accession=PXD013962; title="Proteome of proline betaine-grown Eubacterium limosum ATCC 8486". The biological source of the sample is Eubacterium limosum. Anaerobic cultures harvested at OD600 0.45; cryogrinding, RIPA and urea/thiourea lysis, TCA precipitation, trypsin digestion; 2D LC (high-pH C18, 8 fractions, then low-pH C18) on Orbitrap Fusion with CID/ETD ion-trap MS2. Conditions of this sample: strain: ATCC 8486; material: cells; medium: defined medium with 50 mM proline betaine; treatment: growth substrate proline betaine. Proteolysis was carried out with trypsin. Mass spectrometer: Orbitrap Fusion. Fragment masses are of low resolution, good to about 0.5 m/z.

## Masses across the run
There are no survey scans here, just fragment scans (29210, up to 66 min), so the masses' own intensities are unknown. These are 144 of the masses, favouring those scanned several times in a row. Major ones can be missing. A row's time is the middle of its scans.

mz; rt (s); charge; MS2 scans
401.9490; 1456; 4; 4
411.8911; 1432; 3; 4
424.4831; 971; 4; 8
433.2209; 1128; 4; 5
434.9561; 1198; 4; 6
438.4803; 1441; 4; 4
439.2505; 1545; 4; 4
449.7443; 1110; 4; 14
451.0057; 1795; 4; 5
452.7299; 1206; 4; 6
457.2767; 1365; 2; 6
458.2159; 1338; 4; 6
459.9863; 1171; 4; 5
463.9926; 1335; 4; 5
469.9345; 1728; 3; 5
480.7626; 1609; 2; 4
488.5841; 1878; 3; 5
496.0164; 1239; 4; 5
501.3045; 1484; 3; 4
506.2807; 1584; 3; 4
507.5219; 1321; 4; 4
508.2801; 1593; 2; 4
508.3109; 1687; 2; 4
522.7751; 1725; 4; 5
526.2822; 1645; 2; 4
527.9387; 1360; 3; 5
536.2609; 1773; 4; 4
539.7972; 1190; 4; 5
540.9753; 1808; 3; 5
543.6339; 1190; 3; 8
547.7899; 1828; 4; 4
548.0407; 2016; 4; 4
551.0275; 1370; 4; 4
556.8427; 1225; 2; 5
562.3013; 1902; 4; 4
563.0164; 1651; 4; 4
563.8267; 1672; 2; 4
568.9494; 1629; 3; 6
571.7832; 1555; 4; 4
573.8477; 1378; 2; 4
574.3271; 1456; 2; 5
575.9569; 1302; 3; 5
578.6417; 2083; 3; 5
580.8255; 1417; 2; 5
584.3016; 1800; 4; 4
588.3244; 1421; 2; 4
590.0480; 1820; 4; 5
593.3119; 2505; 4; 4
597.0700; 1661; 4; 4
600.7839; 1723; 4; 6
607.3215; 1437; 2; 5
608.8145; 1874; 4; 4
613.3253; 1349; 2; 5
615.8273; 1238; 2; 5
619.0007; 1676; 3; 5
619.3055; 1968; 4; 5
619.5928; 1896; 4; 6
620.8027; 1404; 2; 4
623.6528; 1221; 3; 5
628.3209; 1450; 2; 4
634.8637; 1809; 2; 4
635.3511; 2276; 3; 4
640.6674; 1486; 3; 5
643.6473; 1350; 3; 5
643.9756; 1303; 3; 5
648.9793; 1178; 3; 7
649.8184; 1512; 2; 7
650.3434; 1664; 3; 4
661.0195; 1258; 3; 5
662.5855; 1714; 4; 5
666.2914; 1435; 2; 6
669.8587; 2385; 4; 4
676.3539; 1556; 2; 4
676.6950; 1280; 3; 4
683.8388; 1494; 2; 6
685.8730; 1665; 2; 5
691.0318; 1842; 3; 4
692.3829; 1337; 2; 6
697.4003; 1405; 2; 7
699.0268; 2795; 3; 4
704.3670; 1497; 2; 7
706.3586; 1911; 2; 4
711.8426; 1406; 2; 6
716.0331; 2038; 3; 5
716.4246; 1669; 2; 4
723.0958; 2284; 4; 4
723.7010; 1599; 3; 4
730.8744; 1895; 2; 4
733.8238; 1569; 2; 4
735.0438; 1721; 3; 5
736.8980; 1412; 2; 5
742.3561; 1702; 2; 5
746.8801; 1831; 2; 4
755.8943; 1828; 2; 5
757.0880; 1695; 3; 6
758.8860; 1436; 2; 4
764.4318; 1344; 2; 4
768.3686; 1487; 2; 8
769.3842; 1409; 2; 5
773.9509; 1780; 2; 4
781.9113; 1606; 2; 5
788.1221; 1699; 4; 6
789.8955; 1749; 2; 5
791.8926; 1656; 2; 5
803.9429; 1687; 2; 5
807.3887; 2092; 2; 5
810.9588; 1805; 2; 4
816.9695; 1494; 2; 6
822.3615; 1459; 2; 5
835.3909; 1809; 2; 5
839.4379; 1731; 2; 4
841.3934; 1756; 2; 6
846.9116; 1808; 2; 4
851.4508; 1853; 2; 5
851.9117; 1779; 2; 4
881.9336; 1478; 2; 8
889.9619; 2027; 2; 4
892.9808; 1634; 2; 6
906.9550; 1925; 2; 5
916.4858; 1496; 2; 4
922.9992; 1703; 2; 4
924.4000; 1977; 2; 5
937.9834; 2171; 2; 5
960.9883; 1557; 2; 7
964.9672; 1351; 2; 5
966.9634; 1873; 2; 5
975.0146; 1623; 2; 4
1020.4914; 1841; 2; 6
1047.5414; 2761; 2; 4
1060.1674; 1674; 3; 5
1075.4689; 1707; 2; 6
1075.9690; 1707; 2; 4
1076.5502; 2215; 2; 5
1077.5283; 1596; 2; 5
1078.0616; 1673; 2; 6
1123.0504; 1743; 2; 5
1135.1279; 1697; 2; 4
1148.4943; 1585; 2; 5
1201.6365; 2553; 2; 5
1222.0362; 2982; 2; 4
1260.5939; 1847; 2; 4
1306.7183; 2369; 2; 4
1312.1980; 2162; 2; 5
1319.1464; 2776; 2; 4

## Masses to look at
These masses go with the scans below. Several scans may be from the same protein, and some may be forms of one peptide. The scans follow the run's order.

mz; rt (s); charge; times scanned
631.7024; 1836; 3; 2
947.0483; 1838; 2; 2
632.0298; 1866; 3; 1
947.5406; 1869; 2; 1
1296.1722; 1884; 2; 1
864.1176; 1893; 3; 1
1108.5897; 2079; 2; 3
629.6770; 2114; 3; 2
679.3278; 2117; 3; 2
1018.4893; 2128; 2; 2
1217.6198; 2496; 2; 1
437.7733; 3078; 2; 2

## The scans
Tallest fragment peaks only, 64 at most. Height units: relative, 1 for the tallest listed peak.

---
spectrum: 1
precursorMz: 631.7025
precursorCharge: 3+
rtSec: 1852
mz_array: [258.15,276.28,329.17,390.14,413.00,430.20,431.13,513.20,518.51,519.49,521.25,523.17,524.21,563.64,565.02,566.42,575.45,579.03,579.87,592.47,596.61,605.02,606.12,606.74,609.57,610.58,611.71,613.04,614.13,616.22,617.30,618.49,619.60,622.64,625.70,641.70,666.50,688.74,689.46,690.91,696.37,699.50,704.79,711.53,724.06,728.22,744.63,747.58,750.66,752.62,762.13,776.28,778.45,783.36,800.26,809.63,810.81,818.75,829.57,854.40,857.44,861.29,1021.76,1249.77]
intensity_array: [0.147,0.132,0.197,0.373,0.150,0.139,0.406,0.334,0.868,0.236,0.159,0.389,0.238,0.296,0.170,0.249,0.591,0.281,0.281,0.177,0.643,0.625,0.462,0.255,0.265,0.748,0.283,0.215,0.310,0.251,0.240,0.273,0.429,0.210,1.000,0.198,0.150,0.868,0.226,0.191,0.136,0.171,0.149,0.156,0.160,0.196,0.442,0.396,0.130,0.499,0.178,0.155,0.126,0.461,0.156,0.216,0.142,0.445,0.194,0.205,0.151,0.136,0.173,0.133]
Peptide call: DAAAALKPGQILLLQNTR (prob. 0.99)
Protein: Phosphoglycerate kinase (pgk, A0AAC9QQX7)
Peak annotations:
| m/z | ion |
|---|---|
| 258.15 | b3 |
| 276.28 | y2 |
| 329.17 | b4 |
| 390.14 | y3 |
| 513.20 | b6 |
| 518.51 | y4 |
| 519.49 | y4 isotope |
| 566.42 | b12-H2O++ |
| 575.45 | b12++ |
| 625.70 | parent-H2O+++ |
| 688.74 | b14++ |
| 690.91 | y12++ |
| 744.63 | y6 |
| 747.58 | y13++ |
| 752.62 | b15++ |
| 783.36 | y14++ |
| 809.63 | b16++ or y15-H2O++ |
| 818.75 | y15++ |
| 854.40 | y16++ |
| 857.44 | y7 |

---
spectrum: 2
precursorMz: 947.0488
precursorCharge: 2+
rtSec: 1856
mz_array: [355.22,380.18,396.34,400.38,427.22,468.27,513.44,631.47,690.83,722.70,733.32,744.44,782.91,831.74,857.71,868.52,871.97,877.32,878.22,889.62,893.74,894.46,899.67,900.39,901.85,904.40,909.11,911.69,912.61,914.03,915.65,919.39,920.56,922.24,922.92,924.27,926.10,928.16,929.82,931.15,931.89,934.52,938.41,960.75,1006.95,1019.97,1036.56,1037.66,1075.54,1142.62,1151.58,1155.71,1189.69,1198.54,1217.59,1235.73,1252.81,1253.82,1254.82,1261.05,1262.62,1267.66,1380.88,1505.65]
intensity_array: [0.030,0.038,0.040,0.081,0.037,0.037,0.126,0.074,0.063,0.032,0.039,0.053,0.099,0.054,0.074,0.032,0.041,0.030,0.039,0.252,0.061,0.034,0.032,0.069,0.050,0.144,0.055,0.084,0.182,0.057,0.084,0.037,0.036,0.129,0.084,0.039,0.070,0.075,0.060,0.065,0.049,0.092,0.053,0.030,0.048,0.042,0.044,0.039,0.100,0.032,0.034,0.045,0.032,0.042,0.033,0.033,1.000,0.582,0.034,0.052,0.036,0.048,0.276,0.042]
Same neutral mass as scan 1, at another charge and at about the same time. Recurring here: that scan's b6, y6, y7 and y14++.
Peptide call: DAAAALKPGQILLLQNTR (prob. 0.99)
Protein: Phosphoglycerate kinase (pgk, A0AAC9QQX7)
Peak annotations:
| m/z | ion |
|---|---|
| 400.38 | b5 |
| 513.44 | b6 |
| 631.47 | y5 |
| 744.44 | y6 |
| 782.91 | y14++ |
| 857.71 | y7 |
| 889.62 | y17++ |
| 1036.56 | b11 |
| 1155.71 | y10 |
| 1252.81 | y11 |
| 1253.82 | y11 isotope |
| 1380.88 | y12 |

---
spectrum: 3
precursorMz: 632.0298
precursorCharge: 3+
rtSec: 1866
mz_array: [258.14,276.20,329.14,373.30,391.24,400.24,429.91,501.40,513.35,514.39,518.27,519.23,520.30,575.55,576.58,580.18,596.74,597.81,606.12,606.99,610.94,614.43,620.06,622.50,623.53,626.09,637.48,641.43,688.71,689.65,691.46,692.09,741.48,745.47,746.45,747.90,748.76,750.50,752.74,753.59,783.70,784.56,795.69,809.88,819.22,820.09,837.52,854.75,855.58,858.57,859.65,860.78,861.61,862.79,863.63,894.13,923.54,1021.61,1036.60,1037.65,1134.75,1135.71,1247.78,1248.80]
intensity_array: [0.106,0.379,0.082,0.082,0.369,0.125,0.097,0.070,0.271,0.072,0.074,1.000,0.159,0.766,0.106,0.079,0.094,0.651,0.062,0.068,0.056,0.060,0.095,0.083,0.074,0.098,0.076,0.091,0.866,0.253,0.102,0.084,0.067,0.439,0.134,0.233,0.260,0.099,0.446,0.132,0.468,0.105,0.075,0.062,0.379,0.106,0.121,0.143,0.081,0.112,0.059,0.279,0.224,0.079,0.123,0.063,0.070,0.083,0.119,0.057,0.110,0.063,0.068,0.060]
Compared with scan 1, this peptide measures about 0.98 Da heavier. The peaks in common include scan 1's b12++, b14++, b15++, y2, y13++, y14++, y15++ and y16++.
Peptide call: DAAAALKPGQILLLQN(+0.98)TR (prob. 0.95)
Protein: Phosphoglycerate kinase (pgk, A0AAC9QQX7)
Peak annotations:
| m/z | ion |
|---|---|
| 258.14 | b3 |
| 276.20 | y2 |
| 329.14 | b4 |
| 373.30 | y6++ or y3-H2O |
| 391.24 | y3 |
| 400.24 | b5 |
| 429.91 | y7++ |
| 501.40 | y4-H2O |
| 513.35 | b6 |
| 514.39 | b6 isotope |
| 519.23 | y4 |
| 520.30 | y4 isotope |
| 575.55 | b12++ |
| 614.43 | y5-H2O |
| 626.09 | parent-H2O+++ |
| 641.43 | b7 |
| 688.71 | b14++ |
| 691.46 | y12++ |
| 745.47 | y6 |
| 746.45 | y6 isotope |
| 747.90 | y13++ |
| 752.74 | b15++ |
| 783.70 | y14++ |
| 819.22 | y15++ |
| 854.75 | y16++ |
| 858.57 | y7 |
| 859.65 | y7 isotope |
| 860.78 | b17++ |
| 923.54 | b10 |
| 1036.60 | b11 |
| 1037.65 | b11 isotope |

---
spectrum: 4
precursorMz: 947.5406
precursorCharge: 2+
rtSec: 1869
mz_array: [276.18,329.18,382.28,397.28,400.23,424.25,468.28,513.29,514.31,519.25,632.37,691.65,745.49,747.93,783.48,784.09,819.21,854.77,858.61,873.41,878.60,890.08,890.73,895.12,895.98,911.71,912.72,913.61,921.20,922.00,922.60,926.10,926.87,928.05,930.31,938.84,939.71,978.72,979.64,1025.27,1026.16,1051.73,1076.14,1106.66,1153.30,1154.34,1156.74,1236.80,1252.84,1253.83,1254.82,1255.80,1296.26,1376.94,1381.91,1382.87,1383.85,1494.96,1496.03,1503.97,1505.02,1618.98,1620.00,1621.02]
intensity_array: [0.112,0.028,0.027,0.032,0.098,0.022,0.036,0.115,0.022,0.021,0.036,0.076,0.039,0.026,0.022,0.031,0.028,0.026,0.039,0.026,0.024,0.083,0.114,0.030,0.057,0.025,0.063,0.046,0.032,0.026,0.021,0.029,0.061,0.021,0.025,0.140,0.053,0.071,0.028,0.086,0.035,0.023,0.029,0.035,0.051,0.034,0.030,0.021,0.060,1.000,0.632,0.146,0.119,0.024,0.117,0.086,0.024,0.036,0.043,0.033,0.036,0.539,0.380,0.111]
Same neutral mass as scan 3, in a different charge state and at about the same time. Recurring here: that scan's b6, y2, y4, y6, y7, y12++, y14++ and y15++.
Peptide call: DAAAALKPGQILLLQN(+0.98)TR (prob. 0.95)
Protein: Phosphoglycerate kinase (pgk, A0AAC9QQX7)
Peak annotations:
| m/z | ion |
|---|---|
| 276.18 | y2 |
| 329.18 | b4 |
| 382.28 | b5-H2O |
| 400.23 | b5 |
| 513.29 | b6 |
| 514.31 | b6 isotope |
| 519.25 | y4 |
| 632.37 | y5 |
| 691.65 | y12++ |
| 745.49 | y6 |
| 783.48 | y14++ |
| 819.21 | y15++ |
| 858.61 | y7 |
| 890.08 | y17++ |
| 938.84 | parent-H2O++ |
| 1156.74 | y10 |
| 1236.80 | y11-NH3 |
| 1253.83 | y11 |
| 1254.82 | y11 isotope |
| 1381.91 | y12 |
| 1382.87 | y12 isotope |
| 1494.96 | y13 |
| 1503.97 | b15 |
| 1505.02 | b15 isotope |
| 1618.98 | b16 |
| 1620.00 | b16 isotope |

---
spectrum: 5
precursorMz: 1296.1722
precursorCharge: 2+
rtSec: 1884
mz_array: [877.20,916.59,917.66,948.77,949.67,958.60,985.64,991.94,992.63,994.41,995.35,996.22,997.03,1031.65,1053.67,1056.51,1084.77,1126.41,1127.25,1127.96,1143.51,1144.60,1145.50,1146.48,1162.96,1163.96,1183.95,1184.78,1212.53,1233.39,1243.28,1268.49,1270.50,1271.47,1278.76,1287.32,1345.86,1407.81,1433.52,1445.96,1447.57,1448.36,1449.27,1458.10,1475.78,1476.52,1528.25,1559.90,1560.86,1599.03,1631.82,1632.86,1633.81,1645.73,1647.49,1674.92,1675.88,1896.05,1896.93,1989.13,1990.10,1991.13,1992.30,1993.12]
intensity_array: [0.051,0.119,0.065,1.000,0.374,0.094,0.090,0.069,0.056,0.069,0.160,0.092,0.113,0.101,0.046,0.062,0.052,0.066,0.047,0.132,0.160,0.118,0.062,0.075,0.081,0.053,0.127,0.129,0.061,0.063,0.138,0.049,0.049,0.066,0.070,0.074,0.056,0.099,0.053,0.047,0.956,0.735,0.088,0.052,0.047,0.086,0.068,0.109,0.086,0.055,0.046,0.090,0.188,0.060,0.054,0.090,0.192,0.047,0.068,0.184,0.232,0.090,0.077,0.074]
Peptide call: RLSEVLGTEVVFNDDGEVVGQVTK via the M+1 peak (prob. 0.75)
Protein: Phosphoglycerate kinase (pgk, A0AAC9QQX7), if the peptide is right
Peak annotations:
| m/z | ion |
|---|---|
| 916.59 | y9 |
| 917.66 | y9 isotope |
| 985.64 | b9 |
| 1031.65 | y10 |
| 1084.77 | b10 |
| 1183.95 | b11 |
| 1407.81 | y13 |
| 1559.90 | b14 |
| 1560.86 | b14 isotope |
| 1674.92 | b15 |
| 1989.13 | y19-NH3 |
| 1990.10 | y19-NH3 isotope |

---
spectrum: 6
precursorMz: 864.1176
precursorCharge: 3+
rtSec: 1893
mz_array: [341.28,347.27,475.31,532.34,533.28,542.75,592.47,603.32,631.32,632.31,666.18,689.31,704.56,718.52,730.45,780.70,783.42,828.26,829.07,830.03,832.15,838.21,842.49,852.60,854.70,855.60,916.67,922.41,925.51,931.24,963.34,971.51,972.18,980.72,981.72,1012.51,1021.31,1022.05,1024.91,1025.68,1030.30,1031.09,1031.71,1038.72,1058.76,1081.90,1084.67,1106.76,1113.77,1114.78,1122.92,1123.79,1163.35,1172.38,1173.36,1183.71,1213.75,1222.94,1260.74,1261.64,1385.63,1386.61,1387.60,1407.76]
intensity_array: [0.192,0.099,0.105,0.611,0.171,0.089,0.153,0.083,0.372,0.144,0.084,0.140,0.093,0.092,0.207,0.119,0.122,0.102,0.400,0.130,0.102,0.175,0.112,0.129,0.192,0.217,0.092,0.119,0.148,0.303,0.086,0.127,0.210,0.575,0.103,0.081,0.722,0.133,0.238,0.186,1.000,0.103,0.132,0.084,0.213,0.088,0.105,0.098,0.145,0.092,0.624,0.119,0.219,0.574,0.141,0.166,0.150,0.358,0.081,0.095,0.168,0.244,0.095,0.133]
Peptide call: RLSEVLGTEVVFNDDGEVVGQVTK (prob. 0.99)
Protein: Phosphoglycerate kinase (pgk, A0AAC9QQX7)
Peak annotations:
| m/z | ion |
|---|---|
| 347.27 | y3 |
| 475.31 | y4 |
| 532.34 | y5 |
| 533.28 | y5 isotope |
| 542.75 | b10++ |
| 592.47 | b11++ |
| 631.32 | y6 |
| 632.31 | y6 isotope |
| 666.18 | b12++ |
| 704.56 | y13++ |
| 730.45 | y7 |
| 780.70 | b14++ |
| 829.07 | b15-H2O++ |
| 838.21 | b15++ |
| 842.49 | y8-NH3 |
| 916.67 | y9 |
| 931.24 | b17++ |
| 971.51 | b18-H2O++ |
| 980.72 | b18++ |
| 1021.31 | b19-H2O++ |
| 1030.30 | b19++ |
| 1031.71 | y10 |
| 1058.76 | b20++ |
| 1084.67 | b10 |
| 1113.77 | b21-H2O++ |
| 1122.92 | b21++ |
| 1163.35 | b22-H2O++ |
| 1172.38 | b22++ |
| 1183.71 | b11 |
| 1213.75 | b23-H2O++ |
| 1222.94 | b23++ |
| 1260.74 | y12 |
| 1407.76 | y13 |

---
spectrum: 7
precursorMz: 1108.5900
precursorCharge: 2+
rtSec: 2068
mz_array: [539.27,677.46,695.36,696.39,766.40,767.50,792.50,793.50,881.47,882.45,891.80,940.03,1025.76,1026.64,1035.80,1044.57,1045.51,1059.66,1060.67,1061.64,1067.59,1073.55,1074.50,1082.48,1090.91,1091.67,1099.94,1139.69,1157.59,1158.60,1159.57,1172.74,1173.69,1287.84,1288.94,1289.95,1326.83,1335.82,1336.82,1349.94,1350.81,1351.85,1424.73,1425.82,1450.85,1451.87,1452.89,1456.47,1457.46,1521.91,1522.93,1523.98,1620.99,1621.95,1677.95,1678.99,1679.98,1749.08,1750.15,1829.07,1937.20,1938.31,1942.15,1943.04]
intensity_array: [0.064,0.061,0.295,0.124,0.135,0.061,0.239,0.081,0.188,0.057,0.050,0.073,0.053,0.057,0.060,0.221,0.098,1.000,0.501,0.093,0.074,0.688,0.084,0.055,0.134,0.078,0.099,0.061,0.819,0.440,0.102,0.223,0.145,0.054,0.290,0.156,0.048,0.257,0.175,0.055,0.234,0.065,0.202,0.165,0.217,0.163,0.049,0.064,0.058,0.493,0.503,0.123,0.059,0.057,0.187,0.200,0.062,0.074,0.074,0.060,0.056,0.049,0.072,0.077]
Peptide call: AHASTAGVADYLPAVSGFLIQK (prob. 0.99)
Protein: Phosphoglycerate kinase (pgk, A0AAC9QQX7)
Peak annotations:
| m/z | ion |
|---|---|
| 539.27 | b6 |
| 677.46 | b8-H2O |
| 695.36 | b8 |
| 696.39 | b8 isotope |
| 766.40 | b9 |
| 767.50 | b9 isotope |
| 792.50 | y7 |
| 793.50 | y7 isotope |
| 881.47 | b10 |
| 882.45 | b10 isotope |
| 1044.57 | b11 |
| 1045.51 | b11 isotope |
| 1059.66 | y10 |
| 1060.67 | y10 isotope |
| 1073.55 | y21++ |
| 1099.94 | parent-H2O++ |
| 1139.69 | b12-H2O |
| 1157.59 | b12 |
| 1158.60 | b12 isotope |
| 1172.74 | y11 |
| 1173.69 | y11 isotope |
| 1335.82 | y12 |
| 1336.82 | y12 isotope |
| 1424.73 | b15 |
| 1425.82 | b15 isotope |
| 1450.85 | y13 |
| 1451.87 | y13 isotope |
| 1521.91 | y14 |
| 1522.93 | y14 isotope |
| 1620.99 | y15 |
| 1621.95 | y15 isotope |
| 1677.95 | y16 |
| 1678.99 | y16 isotope |
| 1749.08 | y17 |
| 1750.15 | y17 isotope |
| 1829.07 | b19 |
| 1937.20 | y19 |
| 1938.31 | y19 isotope |
| 1942.15 | b20 |
| 1943.04 | b20 isotope |

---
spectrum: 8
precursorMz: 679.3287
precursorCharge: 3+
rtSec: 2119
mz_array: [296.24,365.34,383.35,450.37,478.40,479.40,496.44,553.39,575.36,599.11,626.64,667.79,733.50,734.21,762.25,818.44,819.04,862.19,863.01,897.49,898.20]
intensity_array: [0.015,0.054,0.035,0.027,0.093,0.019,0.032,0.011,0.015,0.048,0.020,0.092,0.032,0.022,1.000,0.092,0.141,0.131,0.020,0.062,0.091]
Peptide call: ELASLGDVFVEDAFGSSHR (prob. 0.90)
Protein: Phosphoglycerate kinase (pgk, A0AAC9QQX7)
Peak annotations:
| m/z | ion |
|---|---|
| 383.35 | b4-H2O |
| 496.44 | b5-H2O |
| 626.64 | y11++ |
| 733.50 | y13++ |
| 762.25 | y14++ |
| 818.44 | y15++ |
| 862.19 | y16++ |
| 897.49 | y17++ |

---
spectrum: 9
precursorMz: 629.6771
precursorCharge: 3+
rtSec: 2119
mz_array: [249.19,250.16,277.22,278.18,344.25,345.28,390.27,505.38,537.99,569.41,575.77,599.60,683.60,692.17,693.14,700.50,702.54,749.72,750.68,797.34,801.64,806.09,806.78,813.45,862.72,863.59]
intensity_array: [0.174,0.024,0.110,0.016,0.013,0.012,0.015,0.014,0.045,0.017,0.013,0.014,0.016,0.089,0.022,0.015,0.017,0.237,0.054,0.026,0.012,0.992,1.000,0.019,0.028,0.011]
Peptide call: YILDQGASLILMSHLGR (prob. 0.99)
Protein: Phosphoglycerate kinase (pgk, A0AAC9QQX7)
Peak annotations:
| m/z | ion |
|---|---|
| 249.19 | a2 |
| 277.22 | b2 |
| 692.17 | y13++ |
| 749.72 | y14++ |
| 806.09 | y15++ |
| 862.72 | y16++ |

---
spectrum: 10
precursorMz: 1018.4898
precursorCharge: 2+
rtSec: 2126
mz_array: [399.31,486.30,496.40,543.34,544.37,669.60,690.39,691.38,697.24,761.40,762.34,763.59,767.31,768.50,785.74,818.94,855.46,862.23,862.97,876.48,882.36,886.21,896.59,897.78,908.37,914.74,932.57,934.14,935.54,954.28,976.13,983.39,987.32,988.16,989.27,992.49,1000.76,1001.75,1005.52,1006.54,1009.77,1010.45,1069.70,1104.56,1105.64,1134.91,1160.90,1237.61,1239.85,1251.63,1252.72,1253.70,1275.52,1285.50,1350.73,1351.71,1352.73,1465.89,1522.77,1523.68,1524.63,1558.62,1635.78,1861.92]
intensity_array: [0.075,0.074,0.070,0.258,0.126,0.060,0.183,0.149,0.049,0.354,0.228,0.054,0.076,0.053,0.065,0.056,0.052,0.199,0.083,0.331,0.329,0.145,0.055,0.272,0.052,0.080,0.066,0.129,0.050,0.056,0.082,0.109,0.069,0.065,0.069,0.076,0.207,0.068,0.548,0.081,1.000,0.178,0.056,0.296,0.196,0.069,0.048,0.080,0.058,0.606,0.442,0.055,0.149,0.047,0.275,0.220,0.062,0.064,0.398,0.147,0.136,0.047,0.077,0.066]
Peptide call: ELASLGDVFVEDAFGSSHR (prob. 0.99)
Protein: Phosphoglycerate kinase (pgk, A0AAC9QQX7)
Peak annotations:
| m/z | ion |
|---|---|
| 399.31 | y3 |
| 486.30 | y4 |
| 496.40 | b5-H2O |
| 543.34 | y5 |
| 544.37 | y5 isotope |
| 690.39 | y6 |
| 761.40 | y7 |
| 767.31 | b8-H2O |
| 862.23 | y16++ |
| 876.48 | y8 |
| 897.78 | y17++ |
| 932.57 | b9 |
| 954.28 | y18++ |
| 1005.52 | y9 |
| 1006.54 | y9 isotope |
| 1009.77 | parent-H2O++ |
| 1010.45 | parent-NH3++ |
| 1104.56 | y10 |
| 1105.64 | y10 isotope |
| 1251.63 | y11 |
| 1252.72 | y11 isotope |
| 1350.73 | y12 |
| 1351.71 | y12 isotope |
| 1522.77 | y14 |
| 1523.68 | y14 isotope |
| 1635.78 | y15 |
| 1861.92 | b18 |

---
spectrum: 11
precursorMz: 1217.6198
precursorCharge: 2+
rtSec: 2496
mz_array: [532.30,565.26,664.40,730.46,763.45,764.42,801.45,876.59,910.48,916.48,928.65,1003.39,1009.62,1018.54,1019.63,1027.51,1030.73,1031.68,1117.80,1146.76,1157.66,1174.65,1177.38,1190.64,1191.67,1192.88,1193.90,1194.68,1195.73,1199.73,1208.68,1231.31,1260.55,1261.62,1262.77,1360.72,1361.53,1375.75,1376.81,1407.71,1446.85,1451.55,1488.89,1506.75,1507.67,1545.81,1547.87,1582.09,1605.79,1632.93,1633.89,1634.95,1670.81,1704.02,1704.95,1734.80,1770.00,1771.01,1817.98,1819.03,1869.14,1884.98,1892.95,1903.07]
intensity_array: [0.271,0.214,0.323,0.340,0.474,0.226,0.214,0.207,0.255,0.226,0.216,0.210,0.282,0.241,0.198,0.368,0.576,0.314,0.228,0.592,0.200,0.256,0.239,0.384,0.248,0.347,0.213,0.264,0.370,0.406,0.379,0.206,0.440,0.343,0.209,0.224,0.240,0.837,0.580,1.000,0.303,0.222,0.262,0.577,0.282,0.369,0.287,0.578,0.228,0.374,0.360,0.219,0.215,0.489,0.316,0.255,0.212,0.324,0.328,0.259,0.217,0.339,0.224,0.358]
Relative to scan 6, this peptide measures about 156.11 Da lighter. The peaks in common include scan 6's y5, y7, y9, y12 and y13. Shifted by that mass: that scan's b10 to 928.65 (b9 here), b11 to 1027.51 (b10 here).
Peptide call: LSEVLGTEVVFNDDGEVVGQVTK (prob. 0.99)
Protein: Phosphoglycerate kinase (pgk, A0AAC9QQX7)
Peak annotations:
| m/z | ion |
|---|---|
| 532.30 | y5 |
| 730.46 | y7 |
| 801.45 | a8 |
| 910.48 | b9-H2O |
| 916.48 | y9 |
| 928.65 | b9 |
| 1003.39 | y19++ |
| 1009.62 | b10-H2O |
| 1027.51 | b10 |
| 1117.80 | y21++ |
| 1146.76 | y11 |
| 1174.65 | b11 |
| 1208.68 | parent-H2O++ |
| 1260.55 | y12 |
| 1261.62 | y12 isotope |
| 1407.71 | y13 |
| 1506.75 | y14 |
| 1507.67 | y14 isotope |
| 1605.79 | y15 |
| 1734.80 | y16 |
| 1884.98 | b18-H2O |
| 1892.95 | y18 |
| 1903.07 | b18 |

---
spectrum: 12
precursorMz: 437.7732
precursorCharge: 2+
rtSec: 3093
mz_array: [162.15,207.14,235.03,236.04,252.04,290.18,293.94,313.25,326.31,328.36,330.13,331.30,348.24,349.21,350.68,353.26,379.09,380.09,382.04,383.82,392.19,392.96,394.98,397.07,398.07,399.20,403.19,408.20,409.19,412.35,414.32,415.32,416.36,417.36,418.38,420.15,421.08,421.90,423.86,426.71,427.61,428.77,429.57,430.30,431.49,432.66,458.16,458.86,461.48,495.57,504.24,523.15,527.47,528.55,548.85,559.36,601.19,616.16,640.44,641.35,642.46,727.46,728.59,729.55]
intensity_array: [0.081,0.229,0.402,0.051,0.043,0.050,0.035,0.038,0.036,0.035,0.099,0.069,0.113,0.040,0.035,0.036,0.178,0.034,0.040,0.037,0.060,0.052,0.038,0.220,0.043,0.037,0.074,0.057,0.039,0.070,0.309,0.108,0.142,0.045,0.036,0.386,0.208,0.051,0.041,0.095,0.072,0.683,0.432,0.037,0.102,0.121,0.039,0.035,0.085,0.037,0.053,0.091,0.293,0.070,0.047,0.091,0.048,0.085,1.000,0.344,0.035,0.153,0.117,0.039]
Peptide call: FSLLPVAK (prob. 0.98)
Protein: Phosphoglycerate kinase (pgk, A0AAC9QQX7)
Peak annotations:
| m/z | ion |
|---|---|
| 207.14 | a2 |
| 235.03 | b2 |
| 330.13 | b3-H2O |
| 348.24 | b3 |
| 414.32 | y4 |
| 415.32 | y4 isotope |
| 428.77 | parent-H2O++ |
| 461.48 | b4 |
| 527.47 | y5 |
| 528.55 | y5 isotope |
| 640.44 | y6 |
| 641.35 | y6 isotope |
| 727.46 | y7 |

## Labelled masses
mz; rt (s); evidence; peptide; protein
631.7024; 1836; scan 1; DAAAALKPGQILLLQNTR; pgk
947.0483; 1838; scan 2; DAAAALKPGQILLLQNTR; pgk
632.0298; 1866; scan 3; DAAAALKPGQILLLQN(+0.98)TR; pgk
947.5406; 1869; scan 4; DAAAALKPGQILLLQN(+0.98)TR; pgk
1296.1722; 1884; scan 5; RLSEVLGTEVVFNDDGEVVGQVTK via the M+1 peak (uncertain); pgk, if the peptide is right
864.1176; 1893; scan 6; RLSEVLGTEVVFNDDGEVVGQVTK; pgk
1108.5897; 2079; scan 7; AHASTAGVADYLPAVSGFLIQK; pgk
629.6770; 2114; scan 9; YILDQGASLILMSHLGR; pgk
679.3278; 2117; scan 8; ELASLGDVFVEDAFGSSHR; pgk
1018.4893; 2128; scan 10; ELASLGDVFVEDAFGSSHR; pgk
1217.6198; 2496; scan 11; LSEVLGTEVVFNDDGEVVGQVTK; pgk
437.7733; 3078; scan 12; FSLLPVAK; pgk

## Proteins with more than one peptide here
- Scans 1, 2, 3, 4, 6, 7, 8, 9, 10, 11 and 12: 7 peptides of Phosphoglycerate kinase (pgk, A0AAC9QQX7). These scans cover residues 46-62, 71-120 and 135-175 of its 395 residues. Scan 5 may belong here too.